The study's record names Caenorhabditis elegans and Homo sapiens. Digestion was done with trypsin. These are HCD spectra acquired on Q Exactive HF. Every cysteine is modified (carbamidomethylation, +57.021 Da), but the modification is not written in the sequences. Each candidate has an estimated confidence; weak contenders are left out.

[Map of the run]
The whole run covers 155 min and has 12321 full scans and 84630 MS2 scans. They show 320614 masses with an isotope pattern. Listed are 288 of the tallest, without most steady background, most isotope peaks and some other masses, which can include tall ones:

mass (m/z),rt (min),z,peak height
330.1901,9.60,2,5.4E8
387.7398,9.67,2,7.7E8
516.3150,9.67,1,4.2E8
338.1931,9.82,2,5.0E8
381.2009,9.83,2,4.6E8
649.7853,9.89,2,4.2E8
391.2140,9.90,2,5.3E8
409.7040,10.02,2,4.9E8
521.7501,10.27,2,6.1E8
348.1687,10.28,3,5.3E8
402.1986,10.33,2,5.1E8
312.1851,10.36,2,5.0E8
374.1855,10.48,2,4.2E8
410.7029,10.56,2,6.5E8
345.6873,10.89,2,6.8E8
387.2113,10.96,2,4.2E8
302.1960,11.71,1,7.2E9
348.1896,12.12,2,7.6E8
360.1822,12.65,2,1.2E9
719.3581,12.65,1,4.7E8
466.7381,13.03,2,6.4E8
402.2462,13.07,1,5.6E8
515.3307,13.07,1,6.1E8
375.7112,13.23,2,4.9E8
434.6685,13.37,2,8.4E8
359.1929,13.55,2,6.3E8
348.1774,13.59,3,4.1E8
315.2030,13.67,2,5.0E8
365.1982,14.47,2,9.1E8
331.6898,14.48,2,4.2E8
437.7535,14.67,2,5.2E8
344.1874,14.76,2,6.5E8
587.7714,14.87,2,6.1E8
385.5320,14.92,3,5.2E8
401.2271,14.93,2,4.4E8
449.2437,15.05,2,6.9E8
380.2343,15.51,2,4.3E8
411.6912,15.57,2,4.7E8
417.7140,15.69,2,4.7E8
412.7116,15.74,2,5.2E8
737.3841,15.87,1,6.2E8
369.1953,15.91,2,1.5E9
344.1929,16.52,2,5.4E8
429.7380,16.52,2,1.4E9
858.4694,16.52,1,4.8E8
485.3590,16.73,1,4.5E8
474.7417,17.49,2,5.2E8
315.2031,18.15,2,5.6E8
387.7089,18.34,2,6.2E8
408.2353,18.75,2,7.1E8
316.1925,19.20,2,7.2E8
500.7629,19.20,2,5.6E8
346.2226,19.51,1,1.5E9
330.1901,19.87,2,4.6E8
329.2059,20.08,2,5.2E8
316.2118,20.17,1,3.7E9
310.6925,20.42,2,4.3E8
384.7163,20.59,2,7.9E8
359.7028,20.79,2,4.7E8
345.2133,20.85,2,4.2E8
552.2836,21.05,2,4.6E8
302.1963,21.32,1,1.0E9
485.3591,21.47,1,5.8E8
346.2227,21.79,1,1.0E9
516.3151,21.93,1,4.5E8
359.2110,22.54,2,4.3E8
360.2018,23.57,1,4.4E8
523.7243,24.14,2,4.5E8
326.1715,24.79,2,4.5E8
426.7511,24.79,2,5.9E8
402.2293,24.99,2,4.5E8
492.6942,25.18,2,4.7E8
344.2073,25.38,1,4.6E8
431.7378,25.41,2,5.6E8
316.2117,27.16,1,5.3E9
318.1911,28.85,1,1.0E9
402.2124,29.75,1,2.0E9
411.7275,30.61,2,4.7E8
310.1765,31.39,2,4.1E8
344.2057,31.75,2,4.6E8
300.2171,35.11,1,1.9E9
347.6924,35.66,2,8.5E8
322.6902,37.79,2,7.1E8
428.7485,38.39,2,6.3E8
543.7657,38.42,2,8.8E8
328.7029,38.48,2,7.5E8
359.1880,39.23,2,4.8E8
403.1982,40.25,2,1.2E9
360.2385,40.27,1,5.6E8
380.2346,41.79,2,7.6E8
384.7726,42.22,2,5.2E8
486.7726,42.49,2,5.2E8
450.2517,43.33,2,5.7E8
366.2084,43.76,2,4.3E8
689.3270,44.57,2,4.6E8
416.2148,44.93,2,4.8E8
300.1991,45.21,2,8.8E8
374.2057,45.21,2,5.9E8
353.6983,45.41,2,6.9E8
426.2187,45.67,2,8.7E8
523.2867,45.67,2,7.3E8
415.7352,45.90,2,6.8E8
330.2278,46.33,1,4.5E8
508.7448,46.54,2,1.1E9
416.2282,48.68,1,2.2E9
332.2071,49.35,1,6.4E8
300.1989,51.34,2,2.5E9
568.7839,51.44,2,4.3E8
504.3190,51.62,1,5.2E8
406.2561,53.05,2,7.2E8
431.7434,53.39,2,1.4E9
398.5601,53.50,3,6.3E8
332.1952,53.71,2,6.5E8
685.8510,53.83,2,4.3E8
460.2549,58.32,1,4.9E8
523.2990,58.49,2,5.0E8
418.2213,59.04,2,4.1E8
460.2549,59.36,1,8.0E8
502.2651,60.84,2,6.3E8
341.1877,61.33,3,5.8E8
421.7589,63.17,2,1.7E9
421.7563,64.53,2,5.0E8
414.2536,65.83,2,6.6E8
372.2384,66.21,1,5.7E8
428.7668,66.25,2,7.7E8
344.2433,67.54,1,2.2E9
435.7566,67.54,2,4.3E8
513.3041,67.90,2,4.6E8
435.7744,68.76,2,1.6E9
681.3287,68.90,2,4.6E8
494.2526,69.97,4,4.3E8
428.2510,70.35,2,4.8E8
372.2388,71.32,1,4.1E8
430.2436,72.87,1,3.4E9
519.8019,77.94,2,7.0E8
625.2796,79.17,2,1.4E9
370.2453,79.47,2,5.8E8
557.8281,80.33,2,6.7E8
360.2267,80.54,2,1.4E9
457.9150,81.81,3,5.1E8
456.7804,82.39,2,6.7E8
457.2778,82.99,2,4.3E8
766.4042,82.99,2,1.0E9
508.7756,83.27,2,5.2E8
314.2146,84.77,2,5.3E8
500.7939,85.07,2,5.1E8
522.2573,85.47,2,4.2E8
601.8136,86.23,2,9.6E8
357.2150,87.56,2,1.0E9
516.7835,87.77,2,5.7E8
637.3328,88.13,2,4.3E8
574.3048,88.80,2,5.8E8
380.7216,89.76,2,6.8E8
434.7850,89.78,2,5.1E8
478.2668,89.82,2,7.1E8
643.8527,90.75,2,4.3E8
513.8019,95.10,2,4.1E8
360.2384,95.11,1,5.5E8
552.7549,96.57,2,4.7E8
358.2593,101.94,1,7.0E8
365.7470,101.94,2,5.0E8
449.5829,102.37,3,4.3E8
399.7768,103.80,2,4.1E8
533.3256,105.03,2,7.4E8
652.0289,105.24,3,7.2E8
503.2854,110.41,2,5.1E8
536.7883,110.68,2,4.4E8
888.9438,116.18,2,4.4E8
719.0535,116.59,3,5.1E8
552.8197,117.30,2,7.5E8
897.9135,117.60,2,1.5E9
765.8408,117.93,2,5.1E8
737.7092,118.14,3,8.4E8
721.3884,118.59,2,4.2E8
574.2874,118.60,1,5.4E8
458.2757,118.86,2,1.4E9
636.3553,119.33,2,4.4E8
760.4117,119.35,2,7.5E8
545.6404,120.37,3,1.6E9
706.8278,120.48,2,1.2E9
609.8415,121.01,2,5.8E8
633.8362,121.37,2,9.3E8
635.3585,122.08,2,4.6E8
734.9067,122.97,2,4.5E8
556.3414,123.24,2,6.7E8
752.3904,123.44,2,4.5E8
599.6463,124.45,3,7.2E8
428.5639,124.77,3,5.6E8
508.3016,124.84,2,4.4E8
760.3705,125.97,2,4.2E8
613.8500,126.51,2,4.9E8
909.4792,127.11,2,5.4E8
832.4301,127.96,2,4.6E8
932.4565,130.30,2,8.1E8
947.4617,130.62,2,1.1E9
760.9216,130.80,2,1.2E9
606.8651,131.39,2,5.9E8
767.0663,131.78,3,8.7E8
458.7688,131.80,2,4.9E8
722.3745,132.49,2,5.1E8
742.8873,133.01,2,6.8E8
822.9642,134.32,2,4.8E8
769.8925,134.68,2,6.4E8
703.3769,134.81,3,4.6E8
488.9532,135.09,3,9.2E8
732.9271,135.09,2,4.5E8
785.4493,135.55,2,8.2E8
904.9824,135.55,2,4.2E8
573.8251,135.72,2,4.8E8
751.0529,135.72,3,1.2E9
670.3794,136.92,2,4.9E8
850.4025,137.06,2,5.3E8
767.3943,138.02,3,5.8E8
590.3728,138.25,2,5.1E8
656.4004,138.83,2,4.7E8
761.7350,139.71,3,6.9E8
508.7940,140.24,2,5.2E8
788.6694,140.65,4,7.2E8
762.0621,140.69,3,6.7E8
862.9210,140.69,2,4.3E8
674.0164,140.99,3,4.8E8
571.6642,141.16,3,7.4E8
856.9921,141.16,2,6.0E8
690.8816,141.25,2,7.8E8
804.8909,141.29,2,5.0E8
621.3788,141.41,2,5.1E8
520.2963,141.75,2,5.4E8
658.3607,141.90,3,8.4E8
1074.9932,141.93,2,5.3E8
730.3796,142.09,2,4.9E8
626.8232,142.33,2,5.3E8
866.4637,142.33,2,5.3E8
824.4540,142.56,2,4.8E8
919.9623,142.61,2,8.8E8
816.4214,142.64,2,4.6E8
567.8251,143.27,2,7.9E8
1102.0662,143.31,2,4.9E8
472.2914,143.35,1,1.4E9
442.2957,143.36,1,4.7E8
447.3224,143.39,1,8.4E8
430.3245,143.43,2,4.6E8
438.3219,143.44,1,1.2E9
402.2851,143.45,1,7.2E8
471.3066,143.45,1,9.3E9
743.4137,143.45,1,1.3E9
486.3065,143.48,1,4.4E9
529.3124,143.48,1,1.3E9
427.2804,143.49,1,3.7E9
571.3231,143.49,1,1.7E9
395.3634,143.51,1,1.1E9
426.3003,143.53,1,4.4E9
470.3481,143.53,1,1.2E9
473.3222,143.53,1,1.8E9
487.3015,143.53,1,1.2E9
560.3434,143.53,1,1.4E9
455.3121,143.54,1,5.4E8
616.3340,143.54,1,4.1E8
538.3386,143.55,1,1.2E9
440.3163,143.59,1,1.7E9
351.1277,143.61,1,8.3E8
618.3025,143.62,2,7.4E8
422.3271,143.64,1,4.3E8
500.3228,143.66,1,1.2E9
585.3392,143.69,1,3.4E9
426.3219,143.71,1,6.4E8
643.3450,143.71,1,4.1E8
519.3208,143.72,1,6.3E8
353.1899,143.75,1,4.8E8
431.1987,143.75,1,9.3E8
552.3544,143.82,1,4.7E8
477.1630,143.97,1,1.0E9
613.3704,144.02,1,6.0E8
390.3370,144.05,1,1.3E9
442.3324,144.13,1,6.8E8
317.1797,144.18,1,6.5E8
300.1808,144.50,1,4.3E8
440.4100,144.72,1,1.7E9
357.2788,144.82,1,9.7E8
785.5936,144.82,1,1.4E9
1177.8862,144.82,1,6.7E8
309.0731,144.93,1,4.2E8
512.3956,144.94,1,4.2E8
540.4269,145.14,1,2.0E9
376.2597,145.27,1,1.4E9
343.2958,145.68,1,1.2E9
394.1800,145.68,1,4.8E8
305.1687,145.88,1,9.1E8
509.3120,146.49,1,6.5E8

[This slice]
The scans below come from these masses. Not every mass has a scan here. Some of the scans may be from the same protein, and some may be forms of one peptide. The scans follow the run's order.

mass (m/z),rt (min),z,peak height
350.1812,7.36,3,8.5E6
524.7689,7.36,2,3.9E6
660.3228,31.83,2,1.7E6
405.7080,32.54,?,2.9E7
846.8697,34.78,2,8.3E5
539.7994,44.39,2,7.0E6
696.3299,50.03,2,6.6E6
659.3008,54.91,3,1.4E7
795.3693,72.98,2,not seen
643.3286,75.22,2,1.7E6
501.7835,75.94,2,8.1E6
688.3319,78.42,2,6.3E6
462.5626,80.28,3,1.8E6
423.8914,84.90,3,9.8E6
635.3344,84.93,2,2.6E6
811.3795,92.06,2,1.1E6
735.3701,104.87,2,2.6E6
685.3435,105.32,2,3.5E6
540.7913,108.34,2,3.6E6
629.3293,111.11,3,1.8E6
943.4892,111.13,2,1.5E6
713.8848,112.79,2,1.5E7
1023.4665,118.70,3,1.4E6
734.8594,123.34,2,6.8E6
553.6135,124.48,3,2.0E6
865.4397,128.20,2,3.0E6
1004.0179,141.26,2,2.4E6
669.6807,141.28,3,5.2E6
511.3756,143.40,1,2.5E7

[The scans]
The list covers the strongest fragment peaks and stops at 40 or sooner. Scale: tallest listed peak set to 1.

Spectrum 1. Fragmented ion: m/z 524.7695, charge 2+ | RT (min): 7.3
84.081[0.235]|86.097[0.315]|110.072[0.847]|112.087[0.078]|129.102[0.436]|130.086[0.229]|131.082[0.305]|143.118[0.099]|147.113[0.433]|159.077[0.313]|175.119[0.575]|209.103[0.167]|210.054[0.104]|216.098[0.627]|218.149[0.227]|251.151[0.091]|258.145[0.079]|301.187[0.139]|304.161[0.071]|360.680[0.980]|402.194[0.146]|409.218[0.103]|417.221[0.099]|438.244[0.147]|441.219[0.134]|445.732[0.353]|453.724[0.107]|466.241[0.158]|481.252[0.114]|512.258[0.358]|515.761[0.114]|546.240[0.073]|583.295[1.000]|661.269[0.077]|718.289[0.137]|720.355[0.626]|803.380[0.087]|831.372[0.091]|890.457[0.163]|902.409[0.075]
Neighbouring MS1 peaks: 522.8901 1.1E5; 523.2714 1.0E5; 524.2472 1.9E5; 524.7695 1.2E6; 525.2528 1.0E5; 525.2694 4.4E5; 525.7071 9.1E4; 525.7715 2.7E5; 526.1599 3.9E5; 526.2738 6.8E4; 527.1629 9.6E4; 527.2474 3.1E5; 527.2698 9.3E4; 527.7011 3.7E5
Top candidate: SAGLHAAHER
ID confidence: confident
Source protein: Protein containing ALS2cr12 (ALS2CR12) signature (ddn-1, Q95Q93)
Fragment annotation:
mz,ion
86.10,imm(L/I)
110.07,imm(H)
112.09,imm(R-17)
131.08,a2
159.08,b2
175.12,y1
209.10,internal HA
216.10,b3
251.15,internal LH
304.16,y2
360.68,y6^2+
417.22,y7^2+
438.24,a5
441.22,y3
445.73,y8^2+
466.24,b5
481.25,y9^2+
512.26,y4
515.76,prec-18^2+
583.30,y5
720.36,y6
890.46,y8

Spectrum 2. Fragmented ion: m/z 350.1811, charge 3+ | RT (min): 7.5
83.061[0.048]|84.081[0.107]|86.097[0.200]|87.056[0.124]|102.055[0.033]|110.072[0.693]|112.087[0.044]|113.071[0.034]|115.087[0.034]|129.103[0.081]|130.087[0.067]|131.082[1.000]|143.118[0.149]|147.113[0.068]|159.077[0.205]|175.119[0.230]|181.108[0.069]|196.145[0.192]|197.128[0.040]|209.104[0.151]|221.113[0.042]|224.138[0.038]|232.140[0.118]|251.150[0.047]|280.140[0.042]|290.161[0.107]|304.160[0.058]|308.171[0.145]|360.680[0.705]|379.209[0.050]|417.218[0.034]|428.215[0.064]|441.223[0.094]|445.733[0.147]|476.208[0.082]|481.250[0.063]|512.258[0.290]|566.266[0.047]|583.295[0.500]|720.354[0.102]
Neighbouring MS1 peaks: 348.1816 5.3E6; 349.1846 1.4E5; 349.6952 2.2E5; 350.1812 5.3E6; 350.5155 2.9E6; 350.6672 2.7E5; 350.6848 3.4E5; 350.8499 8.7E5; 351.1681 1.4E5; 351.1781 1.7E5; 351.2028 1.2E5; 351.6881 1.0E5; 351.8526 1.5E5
The same neutral mass as scan 1, in a different charge state and at about the same time. Recurring here: scan 1's y3, y4, y5, y6, y6^2+, y7^2+, y8^2+ and y9^2+.
Top candidate: SAGLHAAHER
ID confidence: confident
Source protein: Protein containing ALS2cr12 (ALS2CR12) signature (ddn-1, Q95Q93)
Fragment annotation:
mz,ion
86.10,imm(L/I)
102.06,imm(E)
110.07,imm(H)
112.09,imm(R-17)
131.08,a2
159.08,b2
175.12,y1
181.11,internal HA-28
209.10,internal HA
221.11,y3^2+
251.15,internal LH
280.14,internal HAA
304.16,y2
308.17,internal GLH
360.68,y6^2+
379.21,internal AGLH
417.22,y7^2+
441.22,y3
445.73,y8^2+
481.25,y9^2+
512.26,y4
566.27,y5-17
583.30,y5
720.35,y6

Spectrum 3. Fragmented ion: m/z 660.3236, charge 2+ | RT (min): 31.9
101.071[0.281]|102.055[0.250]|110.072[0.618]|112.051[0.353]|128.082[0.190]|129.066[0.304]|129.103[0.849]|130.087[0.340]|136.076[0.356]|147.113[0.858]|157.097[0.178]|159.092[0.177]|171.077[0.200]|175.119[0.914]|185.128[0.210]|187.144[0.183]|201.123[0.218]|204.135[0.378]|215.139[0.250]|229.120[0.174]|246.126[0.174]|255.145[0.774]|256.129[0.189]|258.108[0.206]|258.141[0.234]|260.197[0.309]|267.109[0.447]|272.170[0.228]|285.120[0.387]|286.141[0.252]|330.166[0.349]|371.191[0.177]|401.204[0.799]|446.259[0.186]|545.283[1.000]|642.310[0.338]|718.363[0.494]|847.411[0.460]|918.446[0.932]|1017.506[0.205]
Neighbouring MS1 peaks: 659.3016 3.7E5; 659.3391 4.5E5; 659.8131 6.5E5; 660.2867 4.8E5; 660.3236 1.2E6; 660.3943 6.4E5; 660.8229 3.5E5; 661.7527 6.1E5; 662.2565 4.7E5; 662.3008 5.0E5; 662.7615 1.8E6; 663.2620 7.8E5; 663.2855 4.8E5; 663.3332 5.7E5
Top candidate: GASSVAEGYHSVR
ID confidence: confident
Source protein: Uncharacterized peptidase C1-like protein F26E4.3 (F26E4.3, P90850)
Fragment annotation:
mz,ion
101.07,a2
102.06,imm(E)
110.07,imm(H)
129.07,b2
136.08,imm(Y)
175.12,y1
258.11,internal AEG
285.12,b4-18
718.36,y6
847.41,y7
918.45,y8
1017.51,y9

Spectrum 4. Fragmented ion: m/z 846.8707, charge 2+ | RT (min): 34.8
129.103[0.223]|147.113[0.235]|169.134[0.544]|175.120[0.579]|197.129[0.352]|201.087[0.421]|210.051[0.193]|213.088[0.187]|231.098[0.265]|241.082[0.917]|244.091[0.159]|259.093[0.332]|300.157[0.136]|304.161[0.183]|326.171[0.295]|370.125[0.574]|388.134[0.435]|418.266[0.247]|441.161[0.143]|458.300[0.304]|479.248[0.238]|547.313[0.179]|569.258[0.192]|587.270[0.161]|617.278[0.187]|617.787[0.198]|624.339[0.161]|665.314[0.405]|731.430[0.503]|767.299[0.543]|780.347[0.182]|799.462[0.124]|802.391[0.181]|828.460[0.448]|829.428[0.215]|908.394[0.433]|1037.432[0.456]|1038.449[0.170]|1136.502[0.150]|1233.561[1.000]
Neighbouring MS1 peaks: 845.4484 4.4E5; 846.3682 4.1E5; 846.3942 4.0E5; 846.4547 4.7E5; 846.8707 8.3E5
Top candidate: EEEAPVEGADGEGTSSK as its M+1 isotope
ID confidence: confident
Source protein: Chromodomain-helicase-DNA-binding protein 3 homolog (chd-3, Q22516)
Fragment annotation:
mz,ion
129.10,y1-18
147.11,y1
169.13,internal PV-28
197.13,internal PV
201.09,internal EA
231.10,a2
241.08,b2-18
244.09,internal GAD
259.09,b2
326.17,internal PVE
370.13,b3-18
388.13,b3
441.16,b4-18
479.25,y5
569.26,internal PVEGAD
617.28,y13^2+
665.31,y7
780.35,y8
908.39,y10
1037.43,y11
1136.50,y12
1233.56,y13

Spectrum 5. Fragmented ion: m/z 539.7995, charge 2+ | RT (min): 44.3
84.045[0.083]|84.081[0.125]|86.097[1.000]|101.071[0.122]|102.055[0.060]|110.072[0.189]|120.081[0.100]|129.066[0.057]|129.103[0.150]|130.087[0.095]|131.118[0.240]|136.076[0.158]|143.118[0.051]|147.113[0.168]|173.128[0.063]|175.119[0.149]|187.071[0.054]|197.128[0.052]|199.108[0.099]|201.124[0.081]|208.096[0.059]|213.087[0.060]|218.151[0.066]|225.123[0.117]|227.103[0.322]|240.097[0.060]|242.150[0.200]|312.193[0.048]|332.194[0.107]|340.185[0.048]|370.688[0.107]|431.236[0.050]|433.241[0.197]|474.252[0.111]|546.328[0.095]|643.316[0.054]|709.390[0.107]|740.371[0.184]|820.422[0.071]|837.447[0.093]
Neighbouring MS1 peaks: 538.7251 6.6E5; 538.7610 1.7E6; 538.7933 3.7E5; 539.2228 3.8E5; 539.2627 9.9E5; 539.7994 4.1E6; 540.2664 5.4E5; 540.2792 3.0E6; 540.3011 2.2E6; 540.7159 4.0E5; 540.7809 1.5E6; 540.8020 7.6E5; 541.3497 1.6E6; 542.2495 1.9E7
Top candidate: IQQYLTNAK
ID confidence: confident
Source protein: PAP-associated domain-containing protein (C07D10.5, Q17780)
Fragment annotation:
mz,ion
84.05,imm(Q-17)
84.08,imm(K-17)
86.10,imm(L/I)
101.07,imm(Q)
129.10,y1-18
130.09,y1-17
136.08,imm(Y)
147.11,y1
201.12,y2-17
218.15,y2
225.12,b2-17
242.15,b2
332.19,y3
433.24,y4
474.25,y8-18^2+
546.33,y5
709.39,y6
820.42,y7-17
837.45,y7

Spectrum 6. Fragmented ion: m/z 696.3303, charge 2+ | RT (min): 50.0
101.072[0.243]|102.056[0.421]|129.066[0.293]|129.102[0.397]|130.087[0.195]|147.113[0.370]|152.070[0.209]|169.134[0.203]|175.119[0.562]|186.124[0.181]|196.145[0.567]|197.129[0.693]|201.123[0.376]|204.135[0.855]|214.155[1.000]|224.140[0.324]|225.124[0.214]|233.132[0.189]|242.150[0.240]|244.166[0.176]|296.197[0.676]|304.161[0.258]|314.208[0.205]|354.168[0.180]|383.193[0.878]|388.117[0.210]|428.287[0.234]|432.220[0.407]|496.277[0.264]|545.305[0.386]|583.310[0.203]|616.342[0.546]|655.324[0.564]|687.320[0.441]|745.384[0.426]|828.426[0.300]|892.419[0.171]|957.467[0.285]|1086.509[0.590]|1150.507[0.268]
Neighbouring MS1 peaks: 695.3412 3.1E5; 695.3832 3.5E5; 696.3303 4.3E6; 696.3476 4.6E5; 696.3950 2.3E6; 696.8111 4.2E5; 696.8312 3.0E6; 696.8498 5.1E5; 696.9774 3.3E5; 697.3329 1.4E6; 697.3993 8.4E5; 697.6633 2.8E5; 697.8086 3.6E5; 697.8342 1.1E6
Top candidate: QIEEM[Oxidation]EALQER
ID confidence: confident
Source protein: Protein containing ALS2cr12 (ALS2CR12) signature (ddn-1, Q95Q93)
Fragment annotation:
mz,ion
101.07,a1
102.06,imm(E)
175.12,y1
214.16,a2
224.14,b2-18
225.12,b2-17
242.15,b2
304.16,y2
354.17,b3-17
432.22,y3
545.31,y4
616.34,y5
687.32,prec-18^2+
745.38,y6
828.43,y7-64
892.42,y7
957.47,y8-64
1086.51,y9-64
1150.51,y9

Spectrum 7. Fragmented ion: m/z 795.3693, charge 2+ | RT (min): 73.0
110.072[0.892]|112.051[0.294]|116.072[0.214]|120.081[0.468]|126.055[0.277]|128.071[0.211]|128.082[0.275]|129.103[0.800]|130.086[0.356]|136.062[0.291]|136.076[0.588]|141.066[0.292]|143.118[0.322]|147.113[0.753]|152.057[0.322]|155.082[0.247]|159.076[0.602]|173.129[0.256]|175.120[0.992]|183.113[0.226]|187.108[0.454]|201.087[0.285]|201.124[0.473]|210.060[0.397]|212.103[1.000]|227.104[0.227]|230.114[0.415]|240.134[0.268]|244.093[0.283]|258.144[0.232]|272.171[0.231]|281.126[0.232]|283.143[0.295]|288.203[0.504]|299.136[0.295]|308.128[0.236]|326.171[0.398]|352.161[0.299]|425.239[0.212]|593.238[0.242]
Top candidate: unassigned

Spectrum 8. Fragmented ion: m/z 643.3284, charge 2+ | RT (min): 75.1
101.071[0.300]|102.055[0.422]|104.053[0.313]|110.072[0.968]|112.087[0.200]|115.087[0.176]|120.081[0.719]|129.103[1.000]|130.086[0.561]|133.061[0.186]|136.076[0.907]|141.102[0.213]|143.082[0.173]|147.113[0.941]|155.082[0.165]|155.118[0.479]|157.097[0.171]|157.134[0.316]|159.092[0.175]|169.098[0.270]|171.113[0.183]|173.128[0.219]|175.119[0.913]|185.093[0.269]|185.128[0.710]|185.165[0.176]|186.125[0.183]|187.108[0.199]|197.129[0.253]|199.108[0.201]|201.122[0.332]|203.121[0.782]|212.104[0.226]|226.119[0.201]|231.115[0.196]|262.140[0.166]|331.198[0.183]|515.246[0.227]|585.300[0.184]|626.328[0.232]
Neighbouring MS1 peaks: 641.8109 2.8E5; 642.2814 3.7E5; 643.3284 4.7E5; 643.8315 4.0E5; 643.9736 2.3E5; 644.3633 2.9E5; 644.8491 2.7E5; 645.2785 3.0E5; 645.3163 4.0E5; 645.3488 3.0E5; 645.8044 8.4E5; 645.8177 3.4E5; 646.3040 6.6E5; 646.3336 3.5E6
Top candidate: VMEDLLTHAEK
ID confidence: fairly confident
Source protein: Pre-mRNA-splicing factor SPF27 (bcas-2, Q22417)
Fragment annotation:
mz,ion
102.06,imm(E)
104.05,imm(M)
110.07,imm(H)
129.10,y1-18
130.09,y1-17
147.11,y1
203.12,a2
231.12,b2
585.30,y5

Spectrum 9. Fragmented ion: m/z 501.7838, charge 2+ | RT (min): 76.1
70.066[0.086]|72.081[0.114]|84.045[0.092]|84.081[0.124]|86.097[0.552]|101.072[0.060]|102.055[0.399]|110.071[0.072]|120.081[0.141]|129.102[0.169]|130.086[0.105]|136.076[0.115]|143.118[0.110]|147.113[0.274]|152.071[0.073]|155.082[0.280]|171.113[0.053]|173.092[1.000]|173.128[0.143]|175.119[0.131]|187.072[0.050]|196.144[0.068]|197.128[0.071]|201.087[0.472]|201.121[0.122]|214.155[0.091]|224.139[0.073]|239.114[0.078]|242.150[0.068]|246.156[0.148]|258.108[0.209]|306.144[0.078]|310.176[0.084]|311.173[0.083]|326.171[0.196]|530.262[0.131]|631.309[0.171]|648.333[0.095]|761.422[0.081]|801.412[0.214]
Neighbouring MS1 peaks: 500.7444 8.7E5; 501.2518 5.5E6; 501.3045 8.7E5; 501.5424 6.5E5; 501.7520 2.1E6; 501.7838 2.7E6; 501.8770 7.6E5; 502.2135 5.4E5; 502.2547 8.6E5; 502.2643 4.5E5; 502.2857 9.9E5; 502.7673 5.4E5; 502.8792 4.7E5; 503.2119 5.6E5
Top candidate: QLISISDAR
ID confidence: confident
Source protein: 26S proteasome non-ATPase regulatory subunit 1 (rpn-2, Q18115)
Fragment annotation:
mz,ion
84.05,imm(Q-17)
86.10,imm(L/I)
101.07,a1
175.12,y1
214.16,a2
224.14,b2-18
242.15,b2
246.16,y2
631.31,y6-17
648.33,y6
761.42,y7

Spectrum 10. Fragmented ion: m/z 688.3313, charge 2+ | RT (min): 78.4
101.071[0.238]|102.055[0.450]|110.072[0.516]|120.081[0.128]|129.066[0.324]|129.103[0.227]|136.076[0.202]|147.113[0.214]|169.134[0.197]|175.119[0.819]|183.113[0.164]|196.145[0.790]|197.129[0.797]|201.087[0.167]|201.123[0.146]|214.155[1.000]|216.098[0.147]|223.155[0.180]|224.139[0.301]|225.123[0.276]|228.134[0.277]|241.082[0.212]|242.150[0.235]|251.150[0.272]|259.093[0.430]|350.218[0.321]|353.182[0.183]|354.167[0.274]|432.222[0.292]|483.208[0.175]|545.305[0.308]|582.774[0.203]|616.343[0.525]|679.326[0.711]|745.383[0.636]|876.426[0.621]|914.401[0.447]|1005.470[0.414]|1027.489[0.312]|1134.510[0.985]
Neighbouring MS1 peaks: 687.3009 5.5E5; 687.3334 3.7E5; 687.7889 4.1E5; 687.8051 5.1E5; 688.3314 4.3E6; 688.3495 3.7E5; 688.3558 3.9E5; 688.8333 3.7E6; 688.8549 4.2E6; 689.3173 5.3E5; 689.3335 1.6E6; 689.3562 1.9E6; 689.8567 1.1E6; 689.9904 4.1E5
Against scan 6, this peptide measures about 16.00 Da lighter. Shared peaks include scan 6's b2, y1, y3, y4, y5 and y6. Shifted by that mass: that scan's y7 to 876.43, y9 to 1134.51.
Top candidate: QIEEMEALQER
ID confidence: confident
Source protein: Protein containing ALS2cr12 (ALS2CR12) signature (ddn-1, Q95Q93)
Fragment annotation:
mz,ion
101.07,a1
102.06,imm(E)
175.12,y1
201.09,internal EA
214.16,a2
224.14,b2-18
225.12,b2-17
241.08,internal EE-18
242.15,b2
259.09,internal EE
353.18,b3-18
354.17,b3-17
432.22,y3
483.21,b4-17
545.31,y4
616.34,y5
679.33,prec-18^2+
745.38,y6
876.43,y7
1005.47,y8
1134.51,y9

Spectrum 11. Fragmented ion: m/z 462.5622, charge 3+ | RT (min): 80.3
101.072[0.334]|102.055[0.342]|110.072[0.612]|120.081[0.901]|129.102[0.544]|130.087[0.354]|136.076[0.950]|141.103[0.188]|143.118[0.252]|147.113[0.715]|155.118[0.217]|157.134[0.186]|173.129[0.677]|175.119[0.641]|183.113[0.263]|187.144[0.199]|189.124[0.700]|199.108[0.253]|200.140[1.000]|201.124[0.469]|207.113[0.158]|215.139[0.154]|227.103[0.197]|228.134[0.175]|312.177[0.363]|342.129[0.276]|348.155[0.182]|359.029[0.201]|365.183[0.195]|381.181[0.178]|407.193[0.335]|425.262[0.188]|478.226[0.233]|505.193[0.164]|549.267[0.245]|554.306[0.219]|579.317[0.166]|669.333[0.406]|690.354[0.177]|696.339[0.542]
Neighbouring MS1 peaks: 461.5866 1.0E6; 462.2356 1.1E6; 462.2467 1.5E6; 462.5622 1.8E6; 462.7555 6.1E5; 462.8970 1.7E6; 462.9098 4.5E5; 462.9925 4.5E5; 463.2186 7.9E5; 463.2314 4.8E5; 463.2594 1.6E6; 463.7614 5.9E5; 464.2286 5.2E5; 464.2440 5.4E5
Top candidate: LPEDYVDEIHR
ID confidence: confident
Source protein: Uncharacterized protein (CELE_W08A12.3, O01621)
Fragment annotation:
mz,ion
102.06,imm(E)
110.07,imm(H)
136.08,imm(Y)
175.12,y1
312.18,y2
342.13,internal PED
425.26,y3
505.19,internal PEDY
554.31,y4
669.33,y5

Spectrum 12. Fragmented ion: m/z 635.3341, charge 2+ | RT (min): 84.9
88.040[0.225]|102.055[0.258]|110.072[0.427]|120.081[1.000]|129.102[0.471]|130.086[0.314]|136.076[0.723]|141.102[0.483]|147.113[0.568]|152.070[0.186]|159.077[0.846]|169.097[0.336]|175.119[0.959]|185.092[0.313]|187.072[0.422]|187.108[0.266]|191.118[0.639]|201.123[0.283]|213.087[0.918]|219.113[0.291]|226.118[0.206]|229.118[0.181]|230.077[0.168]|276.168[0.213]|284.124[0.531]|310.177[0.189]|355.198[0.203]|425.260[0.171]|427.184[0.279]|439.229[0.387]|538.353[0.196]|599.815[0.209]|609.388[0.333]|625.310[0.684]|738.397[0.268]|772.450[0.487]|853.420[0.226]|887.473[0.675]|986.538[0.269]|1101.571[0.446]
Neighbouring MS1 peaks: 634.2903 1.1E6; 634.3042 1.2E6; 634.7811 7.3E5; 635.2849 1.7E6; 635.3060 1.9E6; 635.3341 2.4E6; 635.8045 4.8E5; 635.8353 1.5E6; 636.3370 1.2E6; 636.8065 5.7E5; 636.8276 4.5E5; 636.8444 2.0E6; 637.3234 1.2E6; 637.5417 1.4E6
Top candidate: APDVDYALLHR
ID confidence: confident
Source protein: Putative carbonic anhydrase 5 (cah-5, Q10462)
Fragment annotation:
mz,ion
88.04,imm(D)
110.07,imm(H)
136.08,imm(Y)
141.10,a2
169.10,b2
175.12,y1
284.12,b3
425.26,y3
427.18,internal PDVD
538.35,y4
599.82,y10^2+
609.39,y5
772.45,y6
887.47,y7
986.54,y8
1101.57,y9

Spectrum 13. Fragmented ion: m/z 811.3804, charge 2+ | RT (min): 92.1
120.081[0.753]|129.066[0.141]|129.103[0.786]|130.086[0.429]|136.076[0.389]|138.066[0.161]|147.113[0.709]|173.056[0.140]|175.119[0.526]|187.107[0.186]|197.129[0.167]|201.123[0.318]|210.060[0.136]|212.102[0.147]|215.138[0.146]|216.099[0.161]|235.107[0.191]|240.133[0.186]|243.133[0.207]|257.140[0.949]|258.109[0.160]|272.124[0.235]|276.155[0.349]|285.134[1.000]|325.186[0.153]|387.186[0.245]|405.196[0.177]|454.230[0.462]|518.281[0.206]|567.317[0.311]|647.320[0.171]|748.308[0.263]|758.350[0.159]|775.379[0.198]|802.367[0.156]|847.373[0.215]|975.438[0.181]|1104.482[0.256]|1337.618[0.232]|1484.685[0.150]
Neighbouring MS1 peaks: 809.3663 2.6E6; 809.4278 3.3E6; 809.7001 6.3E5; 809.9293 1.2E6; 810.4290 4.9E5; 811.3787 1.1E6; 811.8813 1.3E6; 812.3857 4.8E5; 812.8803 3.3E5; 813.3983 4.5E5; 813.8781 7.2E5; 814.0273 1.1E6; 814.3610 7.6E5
Top candidate: HFGENYVQELEEK
ID confidence: confident
Source protein: Pyridoxal phosphate homeostasis protein (F09E5.8, P52057)
Fragment annotation:
mz,ion
120.08,imm(F)
129.10,y1-18
130.09,y1-17
136.08,imm(Y)
147.11,y1
215.14,internal EL-28
243.13,internal EL
257.14,a2
258.11,internal QE
276.16,y2
285.13,b2
387.19,y3-18
405.20,y3
518.28,y4
647.32,y5
748.31,b6
758.35,y6-17
775.38,y6
802.37,prec-18^2+
847.37,b7
975.44,b8
1104.48,b9
1337.62,y11
1484.69,y12

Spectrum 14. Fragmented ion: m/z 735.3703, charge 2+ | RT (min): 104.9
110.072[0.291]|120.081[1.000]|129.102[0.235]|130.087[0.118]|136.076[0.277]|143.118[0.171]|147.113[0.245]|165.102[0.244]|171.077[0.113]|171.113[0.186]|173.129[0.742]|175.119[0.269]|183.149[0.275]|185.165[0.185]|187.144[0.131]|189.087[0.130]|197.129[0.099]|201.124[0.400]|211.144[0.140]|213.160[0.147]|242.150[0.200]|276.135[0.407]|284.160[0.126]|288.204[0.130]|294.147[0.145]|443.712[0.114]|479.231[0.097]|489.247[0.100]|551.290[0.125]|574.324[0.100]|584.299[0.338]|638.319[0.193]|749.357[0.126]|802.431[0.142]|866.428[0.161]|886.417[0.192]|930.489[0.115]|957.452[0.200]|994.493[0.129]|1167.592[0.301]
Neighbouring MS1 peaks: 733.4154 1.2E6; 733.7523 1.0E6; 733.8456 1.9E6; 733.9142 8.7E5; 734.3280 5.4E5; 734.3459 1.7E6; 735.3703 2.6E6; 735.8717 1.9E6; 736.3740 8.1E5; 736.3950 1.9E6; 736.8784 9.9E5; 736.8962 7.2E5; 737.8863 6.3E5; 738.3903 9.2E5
Top candidate: SIFQQDLSGSLM[Oxidation]K
ID confidence: confident
Source protein: TLDc domain-containing protein (CELE_Y39A3CL.4, A0A8S4QCF9)
Fragment annotation:
mz,ion
120.08,imm(F)
129.10,y1-18
130.09,y1-17
147.11,y1
173.13,a2
201.12,b2
294.15,y2
551.29,y5
638.32,y6
802.43,y8-64
866.43,y8
930.49,y9-64
994.49,y9

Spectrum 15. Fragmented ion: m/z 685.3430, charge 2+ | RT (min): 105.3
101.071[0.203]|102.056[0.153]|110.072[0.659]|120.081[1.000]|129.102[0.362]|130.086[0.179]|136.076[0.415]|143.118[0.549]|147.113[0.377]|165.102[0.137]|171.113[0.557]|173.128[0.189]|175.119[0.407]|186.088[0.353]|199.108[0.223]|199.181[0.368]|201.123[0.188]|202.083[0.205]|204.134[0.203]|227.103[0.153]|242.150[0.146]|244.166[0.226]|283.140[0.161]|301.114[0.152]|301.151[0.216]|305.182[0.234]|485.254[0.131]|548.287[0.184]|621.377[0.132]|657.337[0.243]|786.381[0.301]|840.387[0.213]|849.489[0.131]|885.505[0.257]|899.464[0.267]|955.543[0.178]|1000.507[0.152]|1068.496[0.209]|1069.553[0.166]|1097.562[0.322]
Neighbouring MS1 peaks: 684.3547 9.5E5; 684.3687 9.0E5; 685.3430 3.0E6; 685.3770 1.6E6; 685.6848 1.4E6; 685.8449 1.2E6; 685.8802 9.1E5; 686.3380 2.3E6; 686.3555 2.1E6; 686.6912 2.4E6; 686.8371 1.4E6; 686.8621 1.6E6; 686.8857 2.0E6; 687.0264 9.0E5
Top candidate: ASNPTLEAYFTR
ID confidence: confident
Source protein: TLDc domain-containing protein (CELE_Y39A3CL.4, A0A8S4QCF9)
Fragment annotation:
mz,ion
102.06,imm(E)
120.08,imm(F)
136.08,imm(Y)
175.12,y1
657.34,y5
786.38,y6
899.46,y7
1000.51,y8
1097.56,y9

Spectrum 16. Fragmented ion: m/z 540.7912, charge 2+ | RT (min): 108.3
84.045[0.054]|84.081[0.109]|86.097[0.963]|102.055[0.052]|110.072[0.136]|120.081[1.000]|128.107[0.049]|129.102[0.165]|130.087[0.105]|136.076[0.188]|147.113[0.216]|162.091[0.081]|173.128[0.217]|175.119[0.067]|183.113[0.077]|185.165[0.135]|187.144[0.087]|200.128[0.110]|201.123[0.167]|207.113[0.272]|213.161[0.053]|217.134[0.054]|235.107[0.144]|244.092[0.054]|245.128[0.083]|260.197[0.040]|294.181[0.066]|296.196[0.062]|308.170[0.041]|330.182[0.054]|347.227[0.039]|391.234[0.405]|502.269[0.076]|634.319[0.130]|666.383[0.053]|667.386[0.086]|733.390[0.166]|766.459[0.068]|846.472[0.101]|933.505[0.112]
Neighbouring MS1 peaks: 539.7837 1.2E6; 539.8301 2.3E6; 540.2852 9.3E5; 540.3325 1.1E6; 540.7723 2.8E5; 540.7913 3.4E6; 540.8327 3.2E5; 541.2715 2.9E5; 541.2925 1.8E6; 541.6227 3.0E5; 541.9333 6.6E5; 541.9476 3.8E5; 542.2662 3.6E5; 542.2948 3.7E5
Top candidate: FSIVNEPFK
ID confidence: confident
Source protein: Chromodomain-helicase-DNA-binding protein 3 homolog (chd-3, Q22516)
Fragment annotation:
mz,ion
84.05,imm(E-18)
84.08,imm(K-17)
86.10,imm(L/I)
102.06,imm(E)
120.08,imm(F)
129.10,y1-18
130.09,y1-17
147.11,y1
173.13,internal SI-28
183.11,internal SI-18
185.17,internal IV-28
201.12,internal SI
207.11,a2
213.16,internal IV
217.13,internal PF-28
235.11,b2
244.09,internal NE
245.13,internal PF
294.18,y2
330.18,b3-18
391.23,y3
502.27,y4-18
634.32,y5
733.39,y6
846.47,y7
933.51,y8

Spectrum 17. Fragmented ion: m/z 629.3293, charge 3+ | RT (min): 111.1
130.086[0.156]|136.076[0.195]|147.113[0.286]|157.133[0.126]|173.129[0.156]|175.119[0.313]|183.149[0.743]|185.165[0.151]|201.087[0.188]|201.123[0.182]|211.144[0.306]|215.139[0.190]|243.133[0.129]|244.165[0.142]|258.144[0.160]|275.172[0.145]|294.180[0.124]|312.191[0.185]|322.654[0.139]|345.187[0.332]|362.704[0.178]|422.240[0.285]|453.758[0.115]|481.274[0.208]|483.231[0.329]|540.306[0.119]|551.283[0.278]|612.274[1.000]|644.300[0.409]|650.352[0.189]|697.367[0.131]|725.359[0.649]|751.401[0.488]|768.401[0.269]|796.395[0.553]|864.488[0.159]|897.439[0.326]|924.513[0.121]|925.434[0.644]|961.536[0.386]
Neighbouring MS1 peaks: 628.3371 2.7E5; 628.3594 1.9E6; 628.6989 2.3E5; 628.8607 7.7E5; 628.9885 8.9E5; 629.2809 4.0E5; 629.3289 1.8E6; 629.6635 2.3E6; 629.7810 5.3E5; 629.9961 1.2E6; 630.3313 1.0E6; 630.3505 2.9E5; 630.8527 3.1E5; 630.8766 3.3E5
Top candidate: RNPDELAEPLTVEFQK
ID confidence: confident
Source protein: Matrin-type domain-containing protein (prp-9, Q22469)
Fragment annotation:
mz,ion
130.09,y1-17
147.11,y1
173.13,internal TV-28
183.15,internal PL-28
201.09,internal AE
201.12,internal TV
211.14,internal PL
215.14,internal LT
243.13,internal EL
258.14,y2-17
275.17,y2
294.18,internal PLT-18
312.19,internal PLT
422.24,y3
481.27,y8^2+
483.23,b4
540.31,internal PLTVE
551.28,y4
612.27,b5
650.35,y5
697.37,a6
725.36,b6
751.40,y6
768.40,a7
796.40,b7
864.49,y7
897.44,a8
925.43,b8
961.54,y8

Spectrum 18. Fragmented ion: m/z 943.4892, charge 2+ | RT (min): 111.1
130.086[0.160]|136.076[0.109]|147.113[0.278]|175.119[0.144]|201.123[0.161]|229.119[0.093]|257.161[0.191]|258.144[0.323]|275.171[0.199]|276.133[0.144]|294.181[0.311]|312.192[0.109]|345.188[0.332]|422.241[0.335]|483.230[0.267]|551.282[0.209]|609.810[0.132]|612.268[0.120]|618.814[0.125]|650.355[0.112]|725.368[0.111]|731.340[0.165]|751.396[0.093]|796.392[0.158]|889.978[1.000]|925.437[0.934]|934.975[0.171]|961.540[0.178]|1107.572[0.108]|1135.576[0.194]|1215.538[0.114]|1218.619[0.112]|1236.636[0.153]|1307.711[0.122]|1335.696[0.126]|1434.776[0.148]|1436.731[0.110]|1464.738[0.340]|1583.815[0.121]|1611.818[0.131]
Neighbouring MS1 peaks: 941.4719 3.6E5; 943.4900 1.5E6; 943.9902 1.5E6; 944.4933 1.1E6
The same neutral mass as scan 17, in a different charge state and at about the same time. Shared peaks include scan 17's b8, y1, y2, y3, y4, y5, y6 and y8.
Top candidate: RNPDELAEPLTVEFQK
ID confidence: confident
Source protein: Matrin-type domain-containing protein (prp-9, Q22469)
Fragment annotation:
mz,ion
130.09,y1-17
147.11,y1
201.12,internal TV
229.12,internal VE
257.16,y2-18
258.14,y2-17
275.17,y2
276.13,internal FQ
294.18,internal PLT-18
312.19,internal PLT
422.24,y3
483.23,b4
551.28,y4
609.81,b11-18^2+
612.27,b5
618.81,b11^2+
650.36,y5
725.37,b6
751.40,y6
796.39,b7
925.44,b8
934.98,prec-17^2+
961.54,y8
1135.58,b10
1218.62,b11-18
1236.64,b11
1335.70,b12
1436.73,a13
1464.74,b13
1583.82,a14
1611.82,b14

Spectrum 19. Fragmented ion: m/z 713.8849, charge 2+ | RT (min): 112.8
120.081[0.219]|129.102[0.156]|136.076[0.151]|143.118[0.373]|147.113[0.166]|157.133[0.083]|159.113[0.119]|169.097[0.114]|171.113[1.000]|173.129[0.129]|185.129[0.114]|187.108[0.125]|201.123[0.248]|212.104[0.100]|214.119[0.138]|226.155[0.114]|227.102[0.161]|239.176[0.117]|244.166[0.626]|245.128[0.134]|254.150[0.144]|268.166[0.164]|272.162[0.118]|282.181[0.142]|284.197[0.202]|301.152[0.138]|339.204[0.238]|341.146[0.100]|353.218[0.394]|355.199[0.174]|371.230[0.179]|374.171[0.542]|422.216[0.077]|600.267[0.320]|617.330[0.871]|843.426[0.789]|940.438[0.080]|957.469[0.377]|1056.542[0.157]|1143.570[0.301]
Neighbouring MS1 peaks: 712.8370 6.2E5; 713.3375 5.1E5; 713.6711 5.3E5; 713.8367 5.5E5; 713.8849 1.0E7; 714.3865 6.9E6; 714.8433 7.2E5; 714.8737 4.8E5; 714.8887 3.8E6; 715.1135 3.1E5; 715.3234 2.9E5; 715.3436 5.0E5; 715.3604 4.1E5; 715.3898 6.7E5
Top candidate: VALSVNPEPFEPK
ID confidence: confident
Source protein: E1 ubiquitin-activating enzyme (uba-1, Q27481)
Fragment annotation:
mz,ion
120.08,imm(F)
129.10,y1-18
143.12,a2
147.11,y1
157.13,internal AL-28
159.11,internal SV-28
169.10,internal SV-18
171.11,b2
173.13,internal LS-28
185.13,internal AL
187.11,internal SV
201.12,internal LS
212.10,internal NP
214.12,internal VN
226.16,y2-18
227.10,internal PE
244.17,y2
245.13,internal PF
254.15,internal ALS-18
272.16,internal ALS
284.20,b3
301.15,internal SVN
341.15,internal NPE
353.22,b4-18
355.20,y3-18
371.23,b4
374.17,internal EPF
422.22,y7^2+
600.27,internal PEPFE
617.33,y5
843.43,y7
940.44,y8-17
957.47,y8
1056.54,y9
1143.57,y10

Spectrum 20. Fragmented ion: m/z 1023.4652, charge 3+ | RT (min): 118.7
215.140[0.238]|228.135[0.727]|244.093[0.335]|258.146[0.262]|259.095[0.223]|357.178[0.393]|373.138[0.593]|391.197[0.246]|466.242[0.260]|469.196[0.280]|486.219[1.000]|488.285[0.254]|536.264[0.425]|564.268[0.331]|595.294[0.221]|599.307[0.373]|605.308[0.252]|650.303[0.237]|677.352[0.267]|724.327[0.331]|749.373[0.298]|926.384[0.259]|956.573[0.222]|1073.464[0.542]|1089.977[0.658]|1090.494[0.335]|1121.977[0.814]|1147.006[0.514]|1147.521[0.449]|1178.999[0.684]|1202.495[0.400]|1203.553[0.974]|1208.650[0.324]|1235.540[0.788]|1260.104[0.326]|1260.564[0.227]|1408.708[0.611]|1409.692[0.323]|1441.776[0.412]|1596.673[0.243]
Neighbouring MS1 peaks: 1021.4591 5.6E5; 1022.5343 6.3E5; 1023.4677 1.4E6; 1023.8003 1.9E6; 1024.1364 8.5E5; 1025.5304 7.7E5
Top candidate: INEEIINPERAEPDM[Oxidation]VEFSDEEAYGR
ID confidence: confident
Source protein: Matrin-type domain-containing protein (prp-9, Q22469)
Fragment annotation:
mz,ion
228.14,b2
244.09,internal NE
259.10,internal EE
357.18,b3
373.14,internal NEE
466.24,y4
469.20,b4-17
486.22,b4
595.29,y5
599.31,b5
724.33,y6
926.38,y8
1073.46,y9
1089.98,y19-64^2+
1121.98,y19^2+
1147.01,y20-64^2+
1179.00,y20^2+
1202.50,y10
1203.55,y21-64^2+
1208.65,b10
1235.54,y21^2+
1408.71,b12

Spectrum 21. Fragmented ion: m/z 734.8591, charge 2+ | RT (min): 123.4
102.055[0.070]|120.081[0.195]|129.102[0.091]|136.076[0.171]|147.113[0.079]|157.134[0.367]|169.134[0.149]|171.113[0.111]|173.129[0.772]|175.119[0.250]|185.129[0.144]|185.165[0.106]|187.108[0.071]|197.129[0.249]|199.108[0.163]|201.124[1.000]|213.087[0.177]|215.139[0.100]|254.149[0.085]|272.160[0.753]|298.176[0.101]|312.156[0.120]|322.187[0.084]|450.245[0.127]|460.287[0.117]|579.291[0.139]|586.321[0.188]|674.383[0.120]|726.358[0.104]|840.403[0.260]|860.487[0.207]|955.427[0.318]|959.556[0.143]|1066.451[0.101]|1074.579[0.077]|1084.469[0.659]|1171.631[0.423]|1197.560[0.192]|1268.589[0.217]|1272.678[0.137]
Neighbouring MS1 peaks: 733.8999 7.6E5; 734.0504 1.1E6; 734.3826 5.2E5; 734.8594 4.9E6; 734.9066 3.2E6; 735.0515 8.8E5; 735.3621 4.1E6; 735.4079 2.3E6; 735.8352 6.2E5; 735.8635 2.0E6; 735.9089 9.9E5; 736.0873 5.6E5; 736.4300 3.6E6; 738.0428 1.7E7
Top candidate: SLAIEDNFEQFR
ID confidence: confident
Source protein: Protein containing ALS2cr12 (ALS2CR12) signature (ddn-1, Q95Q93)
Fragment annotation:
mz,ion
102.06,imm(E)
120.08,imm(F)
157.13,internal LA-28
173.13,a2
175.12,y1
185.13,internal LA
201.12,b2
254.15,b3-18
272.16,b3
322.19,y2
450.25,y3
579.29,y4
726.36,y5
840.40,y6
955.43,y7
1066.45,y8-18
1084.47,y8
1197.56,y9
1268.59,y10

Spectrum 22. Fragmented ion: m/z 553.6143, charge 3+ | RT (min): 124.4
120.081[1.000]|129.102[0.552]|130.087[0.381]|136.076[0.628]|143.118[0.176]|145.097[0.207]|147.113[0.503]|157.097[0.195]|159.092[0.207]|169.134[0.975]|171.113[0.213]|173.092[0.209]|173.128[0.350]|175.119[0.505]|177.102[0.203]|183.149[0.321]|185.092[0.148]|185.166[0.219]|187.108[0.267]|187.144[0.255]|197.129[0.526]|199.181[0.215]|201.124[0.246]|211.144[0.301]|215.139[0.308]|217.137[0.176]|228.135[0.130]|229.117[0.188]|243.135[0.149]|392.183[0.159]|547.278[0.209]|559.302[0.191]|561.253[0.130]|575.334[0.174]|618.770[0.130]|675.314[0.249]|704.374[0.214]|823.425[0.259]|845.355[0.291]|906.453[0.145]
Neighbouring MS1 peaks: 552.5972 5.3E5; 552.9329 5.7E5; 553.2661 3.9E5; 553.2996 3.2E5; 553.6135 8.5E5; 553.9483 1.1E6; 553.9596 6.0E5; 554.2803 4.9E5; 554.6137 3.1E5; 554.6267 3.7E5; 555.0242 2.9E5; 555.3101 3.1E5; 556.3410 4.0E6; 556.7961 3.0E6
Top candidate: IPVLDYICHAN[Deamidated]SQK
ID confidence: tentative
Other contenders: IPVLDYICHANSQ[Deamidated]K (doubtful)
These differ only in where the modification sits.
Source protein: 26S proteasome non-ATPase regulatory subunit 1 (rpn-2, Q18115), if the peptide is right
Fragment annotation for the first candidate:
mz,ion
129.10,y1-18
130.09,y1-17
136.08,imm(Y)
147.11,y1
173.09,y3-17^2+
183.15,a2
211.14,b2
392.18,internal LDY
547.28,b9-18^2+
561.25,y9^2+
618.77,y10^2+
675.31,y11^2+
845.36,y7

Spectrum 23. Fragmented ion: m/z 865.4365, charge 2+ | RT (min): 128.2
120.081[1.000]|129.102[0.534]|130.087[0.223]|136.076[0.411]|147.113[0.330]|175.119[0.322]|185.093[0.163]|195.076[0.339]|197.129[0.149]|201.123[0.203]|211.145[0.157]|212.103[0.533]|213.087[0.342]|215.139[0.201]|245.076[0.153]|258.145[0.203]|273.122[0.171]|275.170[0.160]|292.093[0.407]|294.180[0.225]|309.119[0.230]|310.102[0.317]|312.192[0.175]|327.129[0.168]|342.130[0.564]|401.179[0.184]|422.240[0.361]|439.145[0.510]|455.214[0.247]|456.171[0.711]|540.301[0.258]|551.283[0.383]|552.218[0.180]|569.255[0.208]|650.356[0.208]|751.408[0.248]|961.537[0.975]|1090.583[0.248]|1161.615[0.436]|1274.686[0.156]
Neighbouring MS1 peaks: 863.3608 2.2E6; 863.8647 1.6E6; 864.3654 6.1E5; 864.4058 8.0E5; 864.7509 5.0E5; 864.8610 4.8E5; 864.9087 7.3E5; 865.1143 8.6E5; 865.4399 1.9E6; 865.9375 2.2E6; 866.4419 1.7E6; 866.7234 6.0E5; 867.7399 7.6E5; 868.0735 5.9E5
Relative to scan 18, the neutral mass is about 156.11 Da lighter. Shared peaks include scan 18's y1, y2, y3, y4, y5, y6 and y8. Moved by the same mass: scan 18's b4 to 327.13 (b3 here), b5 to 456.17 (b4 here), b6 to 569.26 (b5 here).
Top candidate: NPDELAEPLTVEFQK
ID confidence: confident
Source protein: Matrin-type domain-containing protein (prp-9, Q22469)
Fragment annotation:
mz,ion
120.08,imm(F)
129.10,y1-18
130.09,y1-17
147.11,y1
185.09,internal PD-28
195.08,b2-17
197.13,internal LT-18
201.12,internal TV
211.15,internal PL
212.10,b2
213.09,internal PD
215.14,internal LT
245.08,internal DE
258.15,y2-17
275.17,y2
294.18,internal PLT-18
309.12,b3-18
310.10,b3-17
312.19,internal PLT
327.13,b3
342.13,internal PDE
422.24,y3
439.15,b4-17
455.21,internal PDEL
456.17,b4
540.30,internal PLTVE
551.28,y4
569.26,b5
650.36,y5
751.41,y6
961.54,y8
1090.58,y9
1161.62,y10
1274.69,y11

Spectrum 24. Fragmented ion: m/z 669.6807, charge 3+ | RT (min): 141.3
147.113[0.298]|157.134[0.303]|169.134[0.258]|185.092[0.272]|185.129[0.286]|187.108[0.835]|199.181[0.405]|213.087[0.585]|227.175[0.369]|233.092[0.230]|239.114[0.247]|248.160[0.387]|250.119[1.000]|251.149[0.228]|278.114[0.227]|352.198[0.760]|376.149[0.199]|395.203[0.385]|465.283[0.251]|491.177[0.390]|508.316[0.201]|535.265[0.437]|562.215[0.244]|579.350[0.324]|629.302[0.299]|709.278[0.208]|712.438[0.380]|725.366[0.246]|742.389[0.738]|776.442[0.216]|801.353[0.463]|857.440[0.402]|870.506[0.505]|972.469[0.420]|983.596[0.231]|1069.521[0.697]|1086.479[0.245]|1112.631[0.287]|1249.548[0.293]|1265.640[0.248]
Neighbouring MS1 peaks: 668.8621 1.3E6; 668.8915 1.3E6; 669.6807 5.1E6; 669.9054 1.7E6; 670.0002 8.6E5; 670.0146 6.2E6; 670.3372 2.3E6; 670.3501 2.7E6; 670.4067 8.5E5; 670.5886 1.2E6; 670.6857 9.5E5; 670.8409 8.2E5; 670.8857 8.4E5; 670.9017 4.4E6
Top candidate: NYLTHLPVPDYDAFLTK
ID confidence: confident
Source protein: Pre-mRNA-splicing factor SPF27 (bcas-2, Q22417)
Fragment annotation:
mz,ion
147.11,y1
248.16,y2
250.12,a2
278.11,b2
352.20,internal LTH
376.15,internal PDY
465.28,internal LTHL
491.18,internal PDYD
508.32,y4
535.27,y9^2+
562.22,internal PDYDA
579.35,y5
629.30,b5
725.37,b6-17
742.39,b6
857.44,y7
972.47,y8
1069.52,y9
1265.64,y11

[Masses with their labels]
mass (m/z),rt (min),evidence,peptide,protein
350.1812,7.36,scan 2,SAGLHAAHER,ddn-1
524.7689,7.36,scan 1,SAGLHAAHER,ddn-1
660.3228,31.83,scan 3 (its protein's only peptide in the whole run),GASSVAEGYHSVR,F26E4.3 (rests on one peptide)
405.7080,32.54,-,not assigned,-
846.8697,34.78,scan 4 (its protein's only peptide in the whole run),EEEAPVEGADGEGTSSK as its M+1 isotope,chd-3 (rests on one peptide)
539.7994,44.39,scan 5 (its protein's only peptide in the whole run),IQQYLTNAK,C07D10.5 (rests on one peptide)
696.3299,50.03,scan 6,QIEEM[Oxidation]EALQER,ddn-1
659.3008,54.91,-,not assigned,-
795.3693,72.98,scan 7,not assigned,-
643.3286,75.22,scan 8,VMEDLLTHAEK,bcas-2
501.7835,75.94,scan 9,QLISISDAR,rpn-2
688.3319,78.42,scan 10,QIEEMEALQER,ddn-1
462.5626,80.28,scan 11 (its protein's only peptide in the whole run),LPEDYVDEIHR,Uncharacterized protein (O01621) (rests on one peptide)
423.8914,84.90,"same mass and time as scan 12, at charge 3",APDVDYALLHR,cah-5
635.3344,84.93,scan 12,APDVDYALLHR,cah-5
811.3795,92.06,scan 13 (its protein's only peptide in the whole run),HFGENYVQELEEK,F09E5.8 (rests on one peptide)
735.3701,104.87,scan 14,SIFQQDLSGSLM[Oxidation]K,TLDc domain-containing protein (A0A8S4QCF9)
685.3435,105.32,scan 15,ASNPTLEAYFTR,TLDc domain-containing protein (A0A8S4QCF9)
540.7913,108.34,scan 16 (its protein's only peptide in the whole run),FSIVNEPFK,chd-3 (rests on one peptide)
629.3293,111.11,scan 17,RNPDELAEPLTVEFQK,prp-9
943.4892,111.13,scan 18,RNPDELAEPLTVEFQK,prp-9
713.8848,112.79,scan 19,VALSVNPEPFEPK,uba-1
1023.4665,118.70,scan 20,INEEIINPERAEPDM[Oxidation]VEFSDEEAYGR,prp-9
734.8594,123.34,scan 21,SLAIEDNFEQFR,ddn-1
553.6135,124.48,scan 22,IPVLDYICHAN[Deamidated]SQK (uncertain),"rpn-2, if the peptide is right"
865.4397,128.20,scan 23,NPDELAEPLTVEFQK,prp-9
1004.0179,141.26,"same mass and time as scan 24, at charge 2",NYLTHLPVPDYDAFLTK,bcas-2
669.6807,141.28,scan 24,NYLTHLPVPDYDAFLTK,bcas-2
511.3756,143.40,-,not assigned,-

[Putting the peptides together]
- Scans 1, 2, 6, 10 and 21: 3 peptides of Protein containing ALS2cr12 (ALS2CR12) signature (ddn-1, Q95Q93). These scans cover residues 31-40, 67-77 and 211-222 of its 402 residues.
- Scans 4 and 16: 2 peptides of Chromodomain-helicase-DNA-binding protein 3 homolog (chd-3, Q22516). These scans cover residues 1120-1136 and 1548-1556 of its 1787 residues.
- Scans 8 and 24: 2 peptides of Pre-mRNA-splicing factor SPF27 (bcas-2, Q22417). These scans cover residues 58-74 and 151-161 of its 238 residues.
- Scans 14 and 15: 2 peptides of TLDc domain-containing protein (CELE_Y39A3CL.4, A0A8S4QCF9). These scans cover residues 35-46 and 61-73 of its 415 residues.
- Scans 17, 18, 20 and 23: 3 peptides of Matrin-type domain-containing protein (prp-9, Q22469). These scans cover residues 97-138 of its 500 residues.